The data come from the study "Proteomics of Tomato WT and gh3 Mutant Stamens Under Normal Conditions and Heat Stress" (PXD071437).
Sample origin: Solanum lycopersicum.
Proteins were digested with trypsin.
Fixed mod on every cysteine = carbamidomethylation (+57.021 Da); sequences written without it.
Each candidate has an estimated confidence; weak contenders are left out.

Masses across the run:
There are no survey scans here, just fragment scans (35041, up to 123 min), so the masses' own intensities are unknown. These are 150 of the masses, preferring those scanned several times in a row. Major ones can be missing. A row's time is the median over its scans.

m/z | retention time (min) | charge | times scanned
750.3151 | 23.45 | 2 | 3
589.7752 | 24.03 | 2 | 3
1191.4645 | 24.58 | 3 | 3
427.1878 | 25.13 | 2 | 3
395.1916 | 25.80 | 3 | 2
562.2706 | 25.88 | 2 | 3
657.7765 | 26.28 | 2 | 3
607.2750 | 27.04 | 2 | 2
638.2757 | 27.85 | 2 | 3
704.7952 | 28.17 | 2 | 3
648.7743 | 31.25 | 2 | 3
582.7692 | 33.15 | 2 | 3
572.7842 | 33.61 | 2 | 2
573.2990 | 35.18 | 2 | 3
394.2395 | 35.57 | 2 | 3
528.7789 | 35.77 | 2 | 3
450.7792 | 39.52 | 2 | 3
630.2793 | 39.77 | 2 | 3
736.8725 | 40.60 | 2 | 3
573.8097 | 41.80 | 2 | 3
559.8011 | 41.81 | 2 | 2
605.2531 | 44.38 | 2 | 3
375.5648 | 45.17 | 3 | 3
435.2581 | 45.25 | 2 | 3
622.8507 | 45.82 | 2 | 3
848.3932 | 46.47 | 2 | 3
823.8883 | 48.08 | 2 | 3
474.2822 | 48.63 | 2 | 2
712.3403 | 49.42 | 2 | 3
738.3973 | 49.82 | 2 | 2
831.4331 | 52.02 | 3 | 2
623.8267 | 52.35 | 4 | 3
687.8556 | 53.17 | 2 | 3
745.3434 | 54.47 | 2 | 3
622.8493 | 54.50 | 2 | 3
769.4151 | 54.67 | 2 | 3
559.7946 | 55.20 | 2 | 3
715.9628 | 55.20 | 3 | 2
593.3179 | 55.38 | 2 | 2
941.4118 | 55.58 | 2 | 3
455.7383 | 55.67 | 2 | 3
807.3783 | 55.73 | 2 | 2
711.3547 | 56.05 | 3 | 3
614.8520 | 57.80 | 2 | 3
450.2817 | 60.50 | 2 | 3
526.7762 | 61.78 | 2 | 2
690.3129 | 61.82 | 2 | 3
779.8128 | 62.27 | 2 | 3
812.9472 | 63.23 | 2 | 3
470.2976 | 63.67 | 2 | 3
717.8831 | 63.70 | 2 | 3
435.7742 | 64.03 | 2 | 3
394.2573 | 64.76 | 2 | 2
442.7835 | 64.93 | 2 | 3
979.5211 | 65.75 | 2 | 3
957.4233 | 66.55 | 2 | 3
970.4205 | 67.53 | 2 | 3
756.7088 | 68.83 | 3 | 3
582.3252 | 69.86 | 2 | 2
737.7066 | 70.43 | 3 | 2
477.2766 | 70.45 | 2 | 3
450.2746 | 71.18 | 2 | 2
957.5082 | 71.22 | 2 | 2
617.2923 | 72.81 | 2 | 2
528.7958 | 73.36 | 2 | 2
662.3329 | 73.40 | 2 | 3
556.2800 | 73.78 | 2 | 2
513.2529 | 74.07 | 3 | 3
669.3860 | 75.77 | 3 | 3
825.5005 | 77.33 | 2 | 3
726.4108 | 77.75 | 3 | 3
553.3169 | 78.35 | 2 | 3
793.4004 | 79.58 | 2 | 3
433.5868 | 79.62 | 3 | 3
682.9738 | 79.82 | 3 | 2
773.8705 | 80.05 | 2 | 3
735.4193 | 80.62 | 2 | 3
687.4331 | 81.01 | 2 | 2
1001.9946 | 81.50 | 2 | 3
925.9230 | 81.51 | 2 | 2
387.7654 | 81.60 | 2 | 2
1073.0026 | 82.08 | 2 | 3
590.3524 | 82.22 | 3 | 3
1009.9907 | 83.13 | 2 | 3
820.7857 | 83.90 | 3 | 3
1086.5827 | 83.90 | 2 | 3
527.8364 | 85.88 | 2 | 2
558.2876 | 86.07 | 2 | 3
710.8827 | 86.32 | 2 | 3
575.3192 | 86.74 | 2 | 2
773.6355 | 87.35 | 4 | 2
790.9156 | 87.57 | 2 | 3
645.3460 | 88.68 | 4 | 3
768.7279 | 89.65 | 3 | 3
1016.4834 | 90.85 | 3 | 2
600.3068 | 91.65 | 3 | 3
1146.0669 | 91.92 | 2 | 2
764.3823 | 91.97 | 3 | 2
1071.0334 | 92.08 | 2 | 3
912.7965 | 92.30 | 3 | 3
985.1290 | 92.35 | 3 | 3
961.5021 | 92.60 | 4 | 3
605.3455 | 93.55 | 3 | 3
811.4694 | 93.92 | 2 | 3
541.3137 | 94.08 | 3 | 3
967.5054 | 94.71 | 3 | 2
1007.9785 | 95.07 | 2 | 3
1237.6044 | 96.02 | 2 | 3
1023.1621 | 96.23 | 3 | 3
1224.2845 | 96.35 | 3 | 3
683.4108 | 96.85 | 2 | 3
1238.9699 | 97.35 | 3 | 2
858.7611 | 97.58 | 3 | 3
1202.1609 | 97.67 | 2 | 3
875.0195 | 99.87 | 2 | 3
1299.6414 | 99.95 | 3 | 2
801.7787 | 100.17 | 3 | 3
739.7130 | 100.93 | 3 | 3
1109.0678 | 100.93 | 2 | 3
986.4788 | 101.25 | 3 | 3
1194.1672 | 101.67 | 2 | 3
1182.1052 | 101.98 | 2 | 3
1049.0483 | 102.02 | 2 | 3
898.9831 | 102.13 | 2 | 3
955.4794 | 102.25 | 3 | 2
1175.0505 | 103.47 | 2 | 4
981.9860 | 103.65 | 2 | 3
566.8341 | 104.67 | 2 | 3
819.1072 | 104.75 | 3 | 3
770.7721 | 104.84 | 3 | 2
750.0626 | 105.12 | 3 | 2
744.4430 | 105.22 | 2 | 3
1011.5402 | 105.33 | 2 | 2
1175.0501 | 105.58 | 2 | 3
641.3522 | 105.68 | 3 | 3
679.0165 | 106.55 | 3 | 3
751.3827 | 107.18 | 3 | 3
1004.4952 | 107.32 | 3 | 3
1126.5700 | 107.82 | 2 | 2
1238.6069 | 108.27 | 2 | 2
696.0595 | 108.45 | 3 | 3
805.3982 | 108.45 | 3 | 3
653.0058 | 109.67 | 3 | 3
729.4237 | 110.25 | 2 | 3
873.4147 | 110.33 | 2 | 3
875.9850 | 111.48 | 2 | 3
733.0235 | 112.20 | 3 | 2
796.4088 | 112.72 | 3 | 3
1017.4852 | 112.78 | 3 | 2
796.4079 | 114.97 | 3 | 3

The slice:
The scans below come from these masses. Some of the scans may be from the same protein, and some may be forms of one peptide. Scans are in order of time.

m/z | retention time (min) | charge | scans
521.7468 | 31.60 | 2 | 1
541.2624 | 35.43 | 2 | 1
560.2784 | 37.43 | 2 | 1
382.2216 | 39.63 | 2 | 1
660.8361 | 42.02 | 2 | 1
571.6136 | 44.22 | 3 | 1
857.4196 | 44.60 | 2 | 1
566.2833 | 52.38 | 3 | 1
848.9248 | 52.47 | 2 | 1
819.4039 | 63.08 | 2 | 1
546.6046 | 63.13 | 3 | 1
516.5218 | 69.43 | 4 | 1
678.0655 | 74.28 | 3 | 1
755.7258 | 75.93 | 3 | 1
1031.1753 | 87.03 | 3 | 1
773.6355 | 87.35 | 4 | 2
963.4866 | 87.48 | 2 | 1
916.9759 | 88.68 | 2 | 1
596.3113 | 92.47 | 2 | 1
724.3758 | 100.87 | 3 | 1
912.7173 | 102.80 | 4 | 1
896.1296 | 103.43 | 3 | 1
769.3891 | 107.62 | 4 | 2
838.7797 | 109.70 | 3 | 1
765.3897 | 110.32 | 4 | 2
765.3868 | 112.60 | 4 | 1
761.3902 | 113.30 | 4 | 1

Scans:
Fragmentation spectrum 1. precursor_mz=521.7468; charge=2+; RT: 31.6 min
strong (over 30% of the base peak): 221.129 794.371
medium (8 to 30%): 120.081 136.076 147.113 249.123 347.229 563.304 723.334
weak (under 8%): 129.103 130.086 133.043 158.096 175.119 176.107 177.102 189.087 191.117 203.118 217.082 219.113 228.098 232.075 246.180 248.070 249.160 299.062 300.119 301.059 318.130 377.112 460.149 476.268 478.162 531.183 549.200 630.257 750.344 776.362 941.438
Fragment assignments: 120.081 F immonium, 129.103 y1-H2O, 130.086 y1-NH3, 133.043 C(cam) immonium, 147.113 y1, 189.087 int. SE-CO, 191.117 int. FA-CO, 217.082 int. SE, 219.113 int. FA, 221.129 a2, 232.075 int. AC, 246.180 y2, 248.070 int. CS, 249.123 b2, 300.119 int. SET-H2O, 318.130 int. SET, 347.229 y3, 377.112 int. CSE, 476.268 y4, 478.162 int. CSET, 563.304 y5, 723.334 y6, 776.362 y7-H2O, 794.371 y7, 941.438 y8
Peptide candidates: {"TFACSETVK": "confident"}

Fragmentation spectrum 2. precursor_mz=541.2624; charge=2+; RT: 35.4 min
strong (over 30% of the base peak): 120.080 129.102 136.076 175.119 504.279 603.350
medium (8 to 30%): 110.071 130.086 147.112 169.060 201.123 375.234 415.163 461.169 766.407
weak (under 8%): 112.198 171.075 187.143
Fragment assignments: 136.076 Y immonium, 169.060 b2-H2O, 175.119 y1, 201.123 int. TV, 375.234 y3, 461.169 b4-H2O, 504.279 y4, 603.350 y5, 766.407 y6
Peptide candidates: {"EGEYVETVR": "confident"}

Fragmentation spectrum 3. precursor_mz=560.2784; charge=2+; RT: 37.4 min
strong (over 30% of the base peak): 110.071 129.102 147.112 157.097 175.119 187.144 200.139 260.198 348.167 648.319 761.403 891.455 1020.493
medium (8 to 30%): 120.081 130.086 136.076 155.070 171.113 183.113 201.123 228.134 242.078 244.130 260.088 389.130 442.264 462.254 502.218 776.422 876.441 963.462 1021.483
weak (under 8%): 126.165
Fragment assignments: 129.102 a2, 130.086 y1-NH3, 147.112 y1, 157.097 b2, 171.113 int. LG, 242.078 int. GSD-H2O, 244.130 b3, 260.088 int. GSD, 260.198 y2, 389.130 int. GESD, 462.254 y4, 648.319 y6, 761.403 y7, 876.441 y8, 963.462 y9, 1020.493 y10
Peptide candidates: {"VGSDLGESDIK": "confident"}

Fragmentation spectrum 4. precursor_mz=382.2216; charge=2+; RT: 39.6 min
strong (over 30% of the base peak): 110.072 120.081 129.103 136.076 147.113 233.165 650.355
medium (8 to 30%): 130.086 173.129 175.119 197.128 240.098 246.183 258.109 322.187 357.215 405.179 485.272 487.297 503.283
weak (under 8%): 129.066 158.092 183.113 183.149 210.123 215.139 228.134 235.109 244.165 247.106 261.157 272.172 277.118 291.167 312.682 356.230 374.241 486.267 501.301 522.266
Fragment assignments: 120.081 F immonium, 129.066 int. AG, 129.103 y1-H2O, 130.086 y1-NH3, 147.113 y1, 233.165 a2, 261.157 b2, 356.230 b3-H2O, 374.241 b3, 485.272 y5-H2O, 503.283 y5, 650.355 y6
Peptide candidates: {"LFLDAGK": "possible"}

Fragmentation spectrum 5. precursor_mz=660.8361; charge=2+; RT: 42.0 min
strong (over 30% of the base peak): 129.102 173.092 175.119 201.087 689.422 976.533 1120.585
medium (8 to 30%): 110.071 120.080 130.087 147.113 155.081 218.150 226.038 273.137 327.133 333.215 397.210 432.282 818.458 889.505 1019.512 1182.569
Fragment assignments: 129.102 y1-H2O, 130.087 y1-NH3, 147.113 y1, 173.092 a2, 201.087 b2, 218.150 y2, 327.133 b4-H2O, 432.282 y4, 689.422 y7, 818.458 y8, 889.505 y9, 976.533 y10, 1120.585 y12
Peptide candidates: {"AEGSSAESVATLAK": "confident"}

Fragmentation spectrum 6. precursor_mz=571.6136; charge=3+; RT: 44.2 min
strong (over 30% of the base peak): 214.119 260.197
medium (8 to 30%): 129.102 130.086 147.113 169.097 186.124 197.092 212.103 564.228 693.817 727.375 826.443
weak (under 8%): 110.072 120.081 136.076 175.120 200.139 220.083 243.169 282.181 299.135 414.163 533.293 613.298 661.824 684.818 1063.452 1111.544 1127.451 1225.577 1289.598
Fragment assignments: 110.072 H immonium, 129.102 y1-H2O, 130.086 y1-NH3, 147.113 y1, 186.124 a2, 197.092 b2-NH3, 212.103 int. PN, 214.119 b2, 243.169 y2-NH3, 260.197 y2, 299.135 int. PNS, 414.163 int. PNSD, 533.293 y5, 661.824 y13-CH4SO++, 684.818 y13-H2O++, 693.817 y13++, 727.375 y7, 826.443 y8, 1111.544 y11-CH4SO, 1225.577 y12-CH4SO
Peptide candidates: {"VNLPNSDM(+15.99)VGHTGDIK": "confident"}

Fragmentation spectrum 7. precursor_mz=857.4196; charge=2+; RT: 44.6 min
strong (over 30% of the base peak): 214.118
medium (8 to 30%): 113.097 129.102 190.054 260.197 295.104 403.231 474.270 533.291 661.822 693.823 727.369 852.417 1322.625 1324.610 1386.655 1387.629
Fragment assignments: 129.102 y1-H2O, 214.118 b2, 260.197 y2, 533.291 y5, 661.822 y13-CH4SO++, 693.823 y13++, 727.369 y7, 1322.625 y13-CH4SO, 1386.655 y13
Peptide candidates: {"VNLPNSDM(+15.99)VGHTGDIK via the M+1 peak": "probable"}

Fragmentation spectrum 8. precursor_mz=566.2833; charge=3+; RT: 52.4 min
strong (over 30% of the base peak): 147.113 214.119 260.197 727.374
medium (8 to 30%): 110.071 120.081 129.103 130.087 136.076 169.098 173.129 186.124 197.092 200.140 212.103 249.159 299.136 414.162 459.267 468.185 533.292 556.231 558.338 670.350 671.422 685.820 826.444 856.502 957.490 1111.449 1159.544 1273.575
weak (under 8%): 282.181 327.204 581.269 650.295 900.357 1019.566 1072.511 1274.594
Relative to scan 6, this peptide measures about 15.99 Da lighter. Recurring here: that scan's b2, y1, y2, y5, y7 and y8. Shifted by that mass, divided by the ion's charge: scan 6's y13++ to 685.820.
Fragment assignments: 110.071 H immonium, 129.103 y1-H2O, 130.087 y1-NH3, 147.113 y1, 186.124 a2, 197.092 b2-NH3, 212.103 int. PN, 214.119 b2, 260.197 y2, 299.136 int. PNS, 327.204 b3, 414.162 int. PNSD, 533.292 y5, 670.350 y6, 685.820 y13++, 727.374 y7, 826.444 y8, 957.490 y9, 1072.511 y10, 1159.544 y11, 1273.575 y12
Peptide candidates: {"VNLPNSDMVGHTGDIK": "confident"}

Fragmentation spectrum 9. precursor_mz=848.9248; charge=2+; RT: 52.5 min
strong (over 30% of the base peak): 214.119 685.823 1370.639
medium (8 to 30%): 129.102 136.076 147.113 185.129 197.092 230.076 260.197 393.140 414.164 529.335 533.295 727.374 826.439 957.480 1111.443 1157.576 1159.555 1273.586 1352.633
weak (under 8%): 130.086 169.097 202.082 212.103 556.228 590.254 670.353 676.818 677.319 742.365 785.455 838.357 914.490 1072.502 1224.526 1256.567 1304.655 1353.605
The same neutral mass as scan 8, at another charge and at about the same time. Shared peaks include scan 8's y5, y6, y7, y8, y9, y10, y12 and y13++.
Fragment assignments: 129.102 y1-H2O, 130.086 y1-NH3, 147.113 y1, 197.092 b2-NH3, 202.082 int. NS, 212.103 int. PN, 214.119 b2, 260.197 y2, 414.164 int. PNSD, 533.295 y5, 670.353 y6, 676.818 y13-H2O++, 677.319 y13-H2O++ isotope, 685.823 y13++, 727.374 y7, 742.365 y14++, 826.439 y8, 957.480 y9, 1072.502 y10, 1256.567 y12-NH3, 1273.586 y12, 1352.633 y13-H2O, 1353.605 y13-NH3, 1370.639 y13
Peptide candidates: {"VNLPNSDMVGHTGDIK": "probable"}
Another precursor seems to contribute: NDYFNEEQQPTLAK, 2+, precursor 848.89. Ions: 230.076 b2, 393.140 b3, 529.335 y5, 785.455 y7, 914.490 y8, 1157.576 y10, 1304.655 y11

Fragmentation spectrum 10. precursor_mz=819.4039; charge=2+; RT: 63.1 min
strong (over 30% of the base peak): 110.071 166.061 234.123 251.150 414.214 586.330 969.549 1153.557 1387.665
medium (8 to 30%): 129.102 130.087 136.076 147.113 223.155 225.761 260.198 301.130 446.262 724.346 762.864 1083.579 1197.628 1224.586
Fragment assignments: 110.071 H immonium, 129.102 y1-H2O, 130.087 y1-NH3, 136.076 Y immonium, 147.113 y1, 223.155 a2, 251.150 b2, 260.198 y2, 301.130 int. HY, 414.214 b3, 446.262 y4, 724.346 y6, 762.864 y13++, 1153.557 y10, 1224.586 y11, 1387.665 y12
Peptide candidates: {"IHYAGMLQYDGELK": "confident"}

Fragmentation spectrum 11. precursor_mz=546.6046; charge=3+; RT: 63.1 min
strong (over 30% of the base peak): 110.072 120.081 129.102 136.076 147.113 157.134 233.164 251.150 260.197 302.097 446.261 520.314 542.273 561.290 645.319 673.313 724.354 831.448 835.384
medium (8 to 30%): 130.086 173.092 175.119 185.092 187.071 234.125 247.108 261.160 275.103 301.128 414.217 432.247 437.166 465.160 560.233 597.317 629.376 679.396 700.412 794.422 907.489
Same neutral mass as scan 10, at another charge and at about the same time. Recurring here: scan 10's b2, b3, y1, y2, y4 and y6.
Fragment assignments: 110.072 H immonium, 129.102 y1-H2O, 130.086 y1-NH3, 136.076 Y immonium, 147.113 y1, 187.071 int. GE, 234.125 b4-H2O++, 251.150 b2, 260.197 y2, 301.128 int. HY, 302.097 int. DGE, 414.217 b3, 446.261 y4, 465.160 int. YDGE, 542.273 b5, 561.290 y5, 645.319 a6, 673.313 b6, 724.354 y6, 835.384 y7-NH3
Peptide candidates: {"IHYAGMLQYDGELK": "confident"}

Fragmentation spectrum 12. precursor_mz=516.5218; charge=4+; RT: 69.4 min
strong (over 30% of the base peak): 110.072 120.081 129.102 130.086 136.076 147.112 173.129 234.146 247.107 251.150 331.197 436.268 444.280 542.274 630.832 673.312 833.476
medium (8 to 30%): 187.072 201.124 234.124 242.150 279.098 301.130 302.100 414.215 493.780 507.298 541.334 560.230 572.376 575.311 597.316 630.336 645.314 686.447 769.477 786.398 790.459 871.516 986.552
Against scan 10, the neutral mass is about 425.26 Da heavier. Recurring here: scan 10's b2, b3 and y1. Moved by the same mass: scan 10's y4 to 871.516 (y8 here).
Fragment assignments: 110.072 H immonium, 129.102 y1-H2O, 130.086 y1-NH3, 136.076 Y immonium, 147.112 y1, 187.072 int. GE, 234.124 b4-H2O++, 234.146 y2, 242.150 int. LQ, 251.150 b2, 279.098 int. YD, 301.130 int. HY, 302.100 int. DGE, 331.197 y3, 414.215 b3, 436.268 y8++, 444.280 y4, 493.780 y9++, 542.274 b5, 572.376 y5, 575.311 y10++, 630.336 y11-H2O++, 630.832 y11-NH3++, 645.314 a6, 673.312 b6, 786.398 b7, 871.516 y8, 986.552 y9
Peptide candidates: {"IHYAGMLQYDGELKLPSK": "confident"}

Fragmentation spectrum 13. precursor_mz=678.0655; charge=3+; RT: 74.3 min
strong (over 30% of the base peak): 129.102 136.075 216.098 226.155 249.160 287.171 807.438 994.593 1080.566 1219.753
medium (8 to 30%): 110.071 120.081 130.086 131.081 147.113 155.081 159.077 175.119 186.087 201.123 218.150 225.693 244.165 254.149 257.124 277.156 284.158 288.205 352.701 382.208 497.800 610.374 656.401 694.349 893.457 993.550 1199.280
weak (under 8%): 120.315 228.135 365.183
Fragment assignments: 129.102 y1-H2O, 130.086 y1-NH3, 131.081 a2, 147.113 y1, 159.077 b2, 201.123 y2-NH3, 216.098 b3, 218.150 y2, 497.800 y10++, 610.374 y12++, 656.401 y6, 994.593 y10, 1219.753 y12
Peptide candidates: {"TGGVQLASVPKPGALPLVEAK": "probable"}

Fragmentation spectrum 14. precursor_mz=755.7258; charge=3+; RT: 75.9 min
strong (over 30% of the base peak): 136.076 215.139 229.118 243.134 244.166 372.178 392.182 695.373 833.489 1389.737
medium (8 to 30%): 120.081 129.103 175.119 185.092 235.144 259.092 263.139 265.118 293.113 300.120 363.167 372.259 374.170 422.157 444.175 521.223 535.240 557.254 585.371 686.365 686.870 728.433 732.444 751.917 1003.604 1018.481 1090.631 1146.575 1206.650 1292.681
Fragment assignments: 120.081 F immonium, 129.103 y1-H2O, 136.076 Y immonium, 185.092 int. PS, 215.139 a2, 229.118 int. VE, 235.144 int. YV-CO, 243.134 b2, 244.166 y2, 259.092 int. EE, 263.139 int. YV, 265.118 int. EY-CO, 293.113 int. EY, 300.120 int. PSD, 363.167 int. TFN, 372.178 b3, 372.259 y3, 374.170 int. EYV-H2O, 392.182 int. EYV, 422.157 int. EEY, 444.175 int. PSDSG, 521.223 int. EEYV, 535.240 b4, 557.254 int. PSDSGI, 585.371 y5, 686.365 y13-H2O++, 686.870 y13-NH3++, 695.373 y13++, 732.444 y6, 751.917 y14++, 833.489 y7, 1003.604 y9, 1090.631 y10, 1292.681 y12, 1389.737 y13
Peptide candidates: {"LEEYVEIPSDSGITFNVKPK": "confident"}

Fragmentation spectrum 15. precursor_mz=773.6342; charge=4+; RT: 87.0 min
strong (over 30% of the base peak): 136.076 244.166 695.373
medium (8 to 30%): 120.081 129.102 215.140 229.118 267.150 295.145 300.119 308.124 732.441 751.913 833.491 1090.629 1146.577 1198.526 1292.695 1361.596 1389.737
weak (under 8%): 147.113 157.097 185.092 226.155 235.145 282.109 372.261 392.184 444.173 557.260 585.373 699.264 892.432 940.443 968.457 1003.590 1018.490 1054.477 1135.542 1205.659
Compared with scan 14, this peptide measures about 826.35 Da heavier. Shared peaks include scan 14's y6, y7, y9, y10, y12, y13, y13++ and y14++. Shifted by that mass: scan 14's b3 to 1198.526 (b10 here), b4 to 1361.596 (b11 here).
Fragment assignments: 120.081 F immonium, 129.102 y1-H2O, 136.076 Y immonium, 147.113 y1, 157.097 int. PS-CO, 185.092 int. PS, 215.140 int. IT, 226.155 y2-H2O, 229.118 int. VE, 244.166 y2, 282.109 int. PSD-H2O, 300.119 int. PSD, 308.124 b3, 372.261 y3, 392.184 int. EYV, 444.173 int. PSDSG, 557.260 int. PSDSGI, 585.373 y5, 695.373 y13++, 699.264 b6, 732.441 y6, 751.913 y14++, 833.491 y7, 940.443 b8, 1003.590 y9, 1090.629 y10, 1198.526 b10, 1205.659 y11, 1292.695 y12, 1361.596 b11, 1389.737 y13
Peptide candidates: {"SGYFDEKLEEYVEIPSDSGITFNVKPK": "confident"}

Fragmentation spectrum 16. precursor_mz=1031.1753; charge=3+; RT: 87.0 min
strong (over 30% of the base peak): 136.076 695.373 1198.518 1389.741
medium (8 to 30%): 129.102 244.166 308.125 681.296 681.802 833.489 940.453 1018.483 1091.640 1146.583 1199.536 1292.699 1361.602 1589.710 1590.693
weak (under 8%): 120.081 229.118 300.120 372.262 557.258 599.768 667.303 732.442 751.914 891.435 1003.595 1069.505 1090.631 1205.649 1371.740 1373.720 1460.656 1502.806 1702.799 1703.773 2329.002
The same neutral mass as scan 15, at another charge and at about the same time. Shared peaks include scan 15's y7, y9, y10, y11, y12, y13, y13++ and y14++.
Fragment assignments: 120.081 F immonium, 129.102 y1-H2O, 136.076 Y immonium, 229.118 int. VE, 244.166 y2, 300.120 int. PSD, 308.125 b3, 372.262 y3, 557.258 int. PSDSGI, 599.768 b10++, 681.296 b11++, 681.802 b11++ isotope, 695.373 y13++, 732.442 y6, 751.914 y14++, 833.489 y7, 940.453 b8, 1003.595 y9, 1069.505 b9, 1090.631 y10, 1198.518 b10, 1205.649 y11, 1292.699 y12, 1361.602 b11, 1371.740 y13-H2O, 1389.741 y13, 1460.656 b12, 1502.806 y14, 1589.710 b13, 1702.799 b14
Peptide candidates: {"SGYFDEKLEEYVEIPSDSGITFNVKPK": "confident"}

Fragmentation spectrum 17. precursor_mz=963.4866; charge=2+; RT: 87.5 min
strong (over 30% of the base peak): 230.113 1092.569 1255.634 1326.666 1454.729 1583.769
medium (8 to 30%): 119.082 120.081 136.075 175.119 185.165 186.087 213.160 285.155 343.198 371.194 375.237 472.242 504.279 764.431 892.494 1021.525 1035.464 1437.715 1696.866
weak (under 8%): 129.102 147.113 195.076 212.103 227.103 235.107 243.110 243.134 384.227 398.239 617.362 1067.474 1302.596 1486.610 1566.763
Fragment assignments: 120.081 F immonium, 136.075 Y immonium, 175.119 y1, 212.103 b2-H2O, 230.113 b2, 235.107 int. AY, 243.134 int. LE, 343.198 b3, 371.194 int. QLE, 375.237 y3, 472.242 b4, 504.279 y4, 617.362 y5, 764.431 y6, 892.494 y7, 1021.525 y8, 1092.569 y9, 1255.634 y10, 1326.666 y11, 1437.715 y12-NH3, 1454.729 y12, 1566.763 y13-NH3, 1583.769 y13, 1696.866 y14
Peptide candidates: {"TQLEQAYAEQFLETVR": "confident"}

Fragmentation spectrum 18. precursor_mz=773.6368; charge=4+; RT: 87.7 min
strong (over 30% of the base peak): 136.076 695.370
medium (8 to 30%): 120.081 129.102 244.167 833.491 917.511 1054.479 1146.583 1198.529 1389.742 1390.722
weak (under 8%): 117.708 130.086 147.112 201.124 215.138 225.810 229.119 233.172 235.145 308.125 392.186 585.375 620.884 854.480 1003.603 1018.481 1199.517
Same precursor as scan 15. Shared peaks include scan 15's b10, y1, y2, y5, y7, y9, y13 and y13++.
Fragment assignments: 120.081 F immonium, 129.102 y1-H2O, 130.086 y1-NH3, 136.076 Y immonium, 147.112 y1, 201.124 int. VE-CO, 215.138 int. IT, 229.119 int. VE, 244.167 y2, 308.125 b3, 392.186 int. EYV, 585.375 y5, 695.370 y13++, 833.491 y7, 1003.603 y9, 1198.529 b10, 1389.742 y13
Peptide candidates: {"SGYFDEKLEEYVEIPSDSGITFNVKPK": "probable"}

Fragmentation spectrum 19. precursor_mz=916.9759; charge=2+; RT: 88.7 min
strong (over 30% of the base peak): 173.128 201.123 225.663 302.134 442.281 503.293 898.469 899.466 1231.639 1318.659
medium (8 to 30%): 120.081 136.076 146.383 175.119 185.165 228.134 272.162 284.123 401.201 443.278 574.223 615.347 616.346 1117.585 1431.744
Fragment assignments: none
Peptide candidates: unidentified

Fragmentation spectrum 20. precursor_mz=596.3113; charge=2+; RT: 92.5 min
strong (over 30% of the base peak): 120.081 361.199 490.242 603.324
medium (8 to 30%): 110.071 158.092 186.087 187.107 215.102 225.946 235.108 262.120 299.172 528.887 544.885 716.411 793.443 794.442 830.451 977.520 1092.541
Fragment assignments: 120.081 F immonium, 158.092 y1-NH3, 187.107 a2, 215.102 b2, 262.120 int. FN, 361.199 y2, 490.242 y3, 603.324 y4, 716.411 y5, 830.451 y6, 977.520 y7, 1092.541 y8
Peptide candidates: {"VDFNLLEWR": "confident"}

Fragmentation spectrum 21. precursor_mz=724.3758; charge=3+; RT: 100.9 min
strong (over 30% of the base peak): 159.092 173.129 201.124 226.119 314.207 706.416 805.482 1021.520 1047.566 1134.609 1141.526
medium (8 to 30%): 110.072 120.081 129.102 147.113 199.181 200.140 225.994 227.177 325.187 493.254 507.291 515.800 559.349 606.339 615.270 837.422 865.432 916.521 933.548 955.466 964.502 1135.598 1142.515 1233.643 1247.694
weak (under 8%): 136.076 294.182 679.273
Fragment assignments: 110.072 H immonium, 120.081 F immonium, 129.102 y1-H2O, 147.113 y1, 200.140 a2, 314.207 y3-NH3, 325.187 int. PQV, 493.254 b4, 507.291 y9-NH3++, 515.800 y9++, 559.349 y5, 606.339 b5, 706.416 y6, 805.482 y7, 916.521 y8-NH3, 933.548 y8, 955.466 b8, 1141.526 b10
Peptide candidates: {"NIQHLFSDADPQVFLDALK": "confident"}

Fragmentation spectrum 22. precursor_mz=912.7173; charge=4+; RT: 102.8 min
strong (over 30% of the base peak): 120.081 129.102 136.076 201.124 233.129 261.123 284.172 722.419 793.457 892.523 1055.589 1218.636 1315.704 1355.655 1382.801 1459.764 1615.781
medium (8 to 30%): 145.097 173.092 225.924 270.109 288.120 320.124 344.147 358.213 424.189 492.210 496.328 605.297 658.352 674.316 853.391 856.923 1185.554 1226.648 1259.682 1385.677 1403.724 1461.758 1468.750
Fragment assignments: 120.081 F immonium, 129.102 y1-H2O, 136.076 Y immonium, 145.097 a2, 173.092 b2, 201.124 int. LS, 233.129 int. PY-CO, 261.123 int. PY, 270.109 b3-H2O, 284.172 y2, 288.120 b3, 320.124 int. DFG, 424.189 int. PYY, 492.210 b5, 496.328 y4, 605.297 b6, 658.352 y11++, 674.316 b7-H2O, 722.419 y6, 793.457 y7, 892.523 y8, 1055.589 y9, 1218.636 y10, 1315.704 y11, 1459.764 y13
Peptide candidates: {"ATDFGLSIFYKPGQYVSDVVGSPYYVAPEVLHK via the M+1 peak": "probable"}

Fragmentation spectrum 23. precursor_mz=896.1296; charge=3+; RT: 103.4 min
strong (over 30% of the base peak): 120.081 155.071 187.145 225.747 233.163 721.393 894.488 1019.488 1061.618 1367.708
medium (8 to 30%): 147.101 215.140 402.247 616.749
Fragment assignments: 120.081 F immonium, 187.145 a2, 215.140 b2, 402.247 y4, 721.393 y7, 1367.708 y13
Peptide candidates: {"TIISGSLNFIDGTPTFETATFAVAGR": "possible"}

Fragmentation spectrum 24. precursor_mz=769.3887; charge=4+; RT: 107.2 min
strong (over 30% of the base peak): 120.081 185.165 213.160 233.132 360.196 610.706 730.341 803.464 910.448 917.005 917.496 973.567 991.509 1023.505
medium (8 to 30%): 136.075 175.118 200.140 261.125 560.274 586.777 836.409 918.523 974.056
Fragment assignments: 120.081 F immonium, 175.118 y1, 233.132 a2, 261.125 b2, 560.274 b5, 586.777 y10++, 836.409 y15++, 991.509 y19-CH4SO++, 1023.505 y19++
Peptide candidates: {"M(+15.99)ILDAIEQVGGIFLVTADHGNAEDM(+15.99)VKR": "probable"}

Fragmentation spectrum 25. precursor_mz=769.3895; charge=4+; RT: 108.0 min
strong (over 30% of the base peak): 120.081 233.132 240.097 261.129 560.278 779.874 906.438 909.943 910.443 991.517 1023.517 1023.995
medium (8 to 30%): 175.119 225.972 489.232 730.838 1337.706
Same precursor as scan 24. Shared peaks include scan 24's b2, b5, y1 and y19++.
Fragment assignments: 120.081 F immonium, 175.119 y1, 233.132 a2, 261.129 b2, 489.232 b4, 560.278 b5, 779.874 y14++, 909.943 y16++, 910.443 y16++ isotope, 991.517 y19-CH4SO++, 1023.517 y19++
Peptide candidates: {"M(+15.99)ILDAIEQVGGIFLVTADHGNAEDM(+15.99)VKR": "probable"}

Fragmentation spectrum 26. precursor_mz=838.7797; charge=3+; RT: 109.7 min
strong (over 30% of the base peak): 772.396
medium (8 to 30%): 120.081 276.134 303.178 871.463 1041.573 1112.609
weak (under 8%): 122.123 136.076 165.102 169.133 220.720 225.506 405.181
Fragment assignments: 120.081 F immonium, 276.134 b2, 303.178 y2, 405.181 b3, 772.396 y7, 871.463 y8, 1041.573 y10, 1112.609 y11
Peptide candidates: {"FQEIAGALDSALSVAGLVPVASDQR": "probable"}

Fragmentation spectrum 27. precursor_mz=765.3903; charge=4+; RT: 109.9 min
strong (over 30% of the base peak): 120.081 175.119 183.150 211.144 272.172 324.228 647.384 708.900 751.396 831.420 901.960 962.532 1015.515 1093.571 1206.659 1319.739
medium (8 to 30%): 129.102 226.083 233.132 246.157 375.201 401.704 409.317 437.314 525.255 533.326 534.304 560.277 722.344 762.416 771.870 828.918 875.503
Relative to scan 24, the neutral mass is about 15.99 Da lighter. Shared peaks include that scan's b5 and y1. Moved by the same mass, divided by the ion's charge: scan 24's y19++ to 1015.515.
Fragment assignments: 120.081 F immonium, 175.119 y1, 233.132 a2, 375.201 int. GGIF, 533.326 y4, 560.277 b5, 722.344 y13++, 771.870 y14++, 901.960 y16++, 1015.515 y19++
Peptide candidates: {"M(+15.99)ILDAIEQVGGIFLVTADHGNAEDMVKR": "probable"}

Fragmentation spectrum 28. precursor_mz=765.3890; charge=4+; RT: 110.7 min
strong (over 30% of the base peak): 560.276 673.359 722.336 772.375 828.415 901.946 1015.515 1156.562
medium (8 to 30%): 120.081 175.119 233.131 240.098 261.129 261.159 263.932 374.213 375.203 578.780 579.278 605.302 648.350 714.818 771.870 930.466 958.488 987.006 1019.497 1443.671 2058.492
Same precursor as scan 27. Recurring here: scan 27's b5, y1, y13++, y14++, y16++ and y19++.
Fragment assignments: 120.081 F immonium, 175.119 y1, 233.131 a2, 261.129 b2, 261.159 int. IF, 374.213 b3, 375.203 int. GGIF, 560.276 b5, 578.780 y10++, 579.278 y10++ isotope, 648.350 y5, 673.359 b6, 722.336 y13++, 771.870 y14++, 772.375 y14++ isotope, 828.415 y15++, 901.946 y16++, 930.466 b8, 958.488 y17++, 987.006 y18++, 1015.515 y19++, 1019.497 y9, 1156.562 y10, 1443.671 y13
Peptide candidates: {"M(+15.99)ILDAIEQVGGIFLVTADHGNAEDMVKR": "confident"}

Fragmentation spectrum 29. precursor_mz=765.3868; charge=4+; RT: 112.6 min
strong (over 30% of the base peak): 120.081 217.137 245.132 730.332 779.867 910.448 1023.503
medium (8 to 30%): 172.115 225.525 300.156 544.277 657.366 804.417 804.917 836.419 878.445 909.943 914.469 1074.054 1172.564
Against scan 24, the neutral mass is about 16.01 Da lighter. The peaks in common include scan 24's y15++ and y19++. Moved by the same mass: scan 24's b5 to 544.277.
Fragment assignments: 120.081 F immonium, 217.137 a2, 245.132 b2, 300.156 int. LDA, 544.277 b5, 657.366 b6, 730.332 y13++, 779.867 y14++, 836.419 y15++, 909.943 y16++, 910.448 y16++ isotope, 914.469 b8, 1023.503 y19++, 1172.564 y10
Peptide candidates: {"MILDAIEQVGGIFLVTADHGNAEDM(+15.99)VKR": "probable"}

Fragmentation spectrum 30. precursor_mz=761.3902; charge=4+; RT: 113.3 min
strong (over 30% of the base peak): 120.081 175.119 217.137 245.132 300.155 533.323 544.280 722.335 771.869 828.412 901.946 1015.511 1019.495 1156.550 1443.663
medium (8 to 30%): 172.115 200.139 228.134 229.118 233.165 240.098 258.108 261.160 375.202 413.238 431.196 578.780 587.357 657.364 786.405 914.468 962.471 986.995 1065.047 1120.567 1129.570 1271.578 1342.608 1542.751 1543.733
Against scan 29, the neutral mass is about 15.99 Da lighter. Recurring here: scan 29's b2, b5, b6 and b8. Moved by the same mass, divided by the ion's charge: that scan's y13++ to 722.335, y14++ to 771.869, y15++ to 828.412, y16++ to 901.946, y19++ to 1015.511.
Fragment assignments: 120.081 F immonium, 175.119 y1, 200.139 int. QV-CO, 217.137 a2, 228.134 int. QV, 229.118 int. LD, 233.165 int. IF-CO, 240.098 int. EQ-H2O, 245.132 b2, 258.108 int. EQ, 261.160 int. IF, 300.155 int. LDA, 375.202 int. GGIF, 413.238 int. ILDA, 533.323 y4, 544.280 b5, 578.780 y10++, 657.364 b6, 722.335 y13++, 771.869 y14++, 786.405 b7, 828.412 y15++, 901.946 y16++, 914.468 b8, 962.471 y8, 986.995 y18++, 1015.511 y19++, 1019.495 y9, 1065.047 y20++, 1120.567 y21-NH3++, 1156.550 y10, 1271.578 y11, 1342.608 y12, 1443.663 y13
Peptide candidates: {"MILDAIEQVGGIFLVTADHGNAEDMVKR": "confident"}

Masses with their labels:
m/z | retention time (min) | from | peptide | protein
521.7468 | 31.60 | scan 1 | TFACSETVK | phosphoglycerate mutase (2,3-diphosphoglycerate-independent) (A0A3Q7H9K1)
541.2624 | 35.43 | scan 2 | EGEYVETVR | pectinesterase (A0A3Q7GM93)
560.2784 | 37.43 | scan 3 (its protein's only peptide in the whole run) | VGSDLGESDIK | non-specific serine/threonine protein kinase (A0A3Q7HS67) (rests on one peptide)
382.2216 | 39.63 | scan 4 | LFLDAGK (only a guess) | Alpha-N-acetylglucosaminidase (A0A3Q7F2W9), if the peptide is right
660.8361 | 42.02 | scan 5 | AEGSSAESVATLAK | Conserved oligomeric Golgi complex subunit 7 (K4BWM1)
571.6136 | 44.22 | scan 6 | VNLPNSDM(+15.99)VGHTGDIK | phosphoglycerate mutase (2,3-diphosphoglycerate-independent) (A0A3Q7H9K1)
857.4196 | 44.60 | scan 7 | VNLPNSDM(+15.99)VGHTGDIK via the M+1 peak | phosphoglycerate mutase (2,3-diphosphoglycerate-independent) (A0A3Q7H9K1)
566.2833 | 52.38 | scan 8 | VNLPNSDMVGHTGDIK | phosphoglycerate mutase (2,3-diphosphoglycerate-independent) (A0A3Q7H9K1)
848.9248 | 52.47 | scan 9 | VNLPNSDMVGHTGDIK | phosphoglycerate mutase (2,3-diphosphoglycerate-independent) (A0A3Q7H9K1)
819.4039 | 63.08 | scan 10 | IHYAGMLQYDGELK | phosphoglycerate mutase (2,3-diphosphoglycerate-independent) (A0A3Q7H9K1)
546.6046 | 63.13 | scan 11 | IHYAGMLQYDGELK | phosphoglycerate mutase (2,3-diphosphoglycerate-independent) (A0A3Q7H9K1)
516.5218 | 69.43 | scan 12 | IHYAGMLQYDGELKLPSK | phosphoglycerate mutase (2,3-diphosphoglycerate-independent) (A0A3Q7H9K1)
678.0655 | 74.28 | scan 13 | TGGVQLASVPKPGALPLVEAK | Alpha-N-acetylglucosaminidase (A0A3Q7F2W9)
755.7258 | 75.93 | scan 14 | LEEYVEIPSDSGITFNVKPK | phosphoglycerate mutase (2,3-diphosphoglycerate-independent) (A0A3Q7H9K1)
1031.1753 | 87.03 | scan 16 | SGYFDEKLEEYVEIPSDSGITFNVKPK | phosphoglycerate mutase (2,3-diphosphoglycerate-independent) (A0A3Q7H9K1)
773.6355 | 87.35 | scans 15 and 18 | SGYFDEKLEEYVEIPSDSGITFNVKPK | phosphoglycerate mutase (2,3-diphosphoglycerate-independent) (A0A3Q7H9K1)
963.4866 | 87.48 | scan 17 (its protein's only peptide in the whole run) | TQLEQAYAEQFLETVR | Mitochondrial import inner membrane translocase subunit (A0A3Q7HV01) (rests on one peptide)
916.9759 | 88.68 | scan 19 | no label | -
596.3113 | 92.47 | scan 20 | VDFNLLEWR | Alpha-N-acetylglucosaminidase (A0A3Q7F2W9)
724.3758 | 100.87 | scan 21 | NIQHLFSDADPQVFLDALK | Conserved oligomeric Golgi complex subunit 7 (K4BWM1)
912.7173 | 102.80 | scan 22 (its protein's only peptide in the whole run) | ATDFGLSIFYKPGQYVSDVVGSPYYVAPEVLHK via the M+1 peak | non-specific serine/threonine protein kinase (A0A3Q7HS67) (rests on one peptide)
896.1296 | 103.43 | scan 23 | TIISGSLNFIDGTPTFETATFAVAGR (uncertain) | pectinesterase (A0A3Q7GM93), if the peptide is right
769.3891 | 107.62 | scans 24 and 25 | M(+15.99)ILDAIEQVGGIFLVTADHGNAEDM(+15.99)VKR | phosphoglycerate mutase (2,3-diphosphoglycerate-independent) (A0A3Q7H9K1)
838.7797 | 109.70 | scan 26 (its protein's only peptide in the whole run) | FQEIAGALDSALSVAGLVPVASDQR | Conserved oligomeric Golgi complex subunit 2 (A0A3Q7IE76) (rests on one peptide)
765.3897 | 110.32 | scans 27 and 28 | M(+15.99)ILDAIEQVGGIFLVTADHGNAEDMVKR | phosphoglycerate mutase (2,3-diphosphoglycerate-independent) (A0A3Q7H9K1)
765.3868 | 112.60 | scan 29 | MILDAIEQVGGIFLVTADHGNAEDM(+15.99)VKR | phosphoglycerate mutase (2,3-diphosphoglycerate-independent) (A0A3Q7H9K1)
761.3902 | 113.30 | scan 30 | MILDAIEQVGGIFLVTADHGNAEDMVKR | phosphoglycerate mutase (2,3-diphosphoglycerate-independent) (A0A3Q7H9K1)

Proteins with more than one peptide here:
- Scans 1, 6, 7, 8, 9, 10, 11, 12, 14, 15, 16, 18, 24, 25, 27, 28, 29 and 30: 7 peptides of phosphoglycerate mutase (2,3-diphosphoglycerate-independent) (LOC101248497, A0A3Q7H9K1). These scans cover residues 313-330, 353-361, 374-400, 424-439 and 454-481 of its 559 residues.
- Scans 3 and 22: 2 peptides of non-specific serine/threonine protein kinase (LOC101251099, A0A3Q7HS67). These scans cover residues 175-207 and 365-375 of its 501 residues.
- Scans 5 and 21: 2 peptides of Conserved oligomeric Golgi complex subunit 7 (LOC101255293, K4BWM1). These scans cover residues 96-109 and 376-394 of its 835 residues.
- Scans 13 and 20: 2 peptides of Alpha-N-acetylglucosaminidase (LOC101253829, A0A3Q7F2W9). These scans cover residues 124-144 and 761-769 of its 807 residues. Scan 4 may belong here too.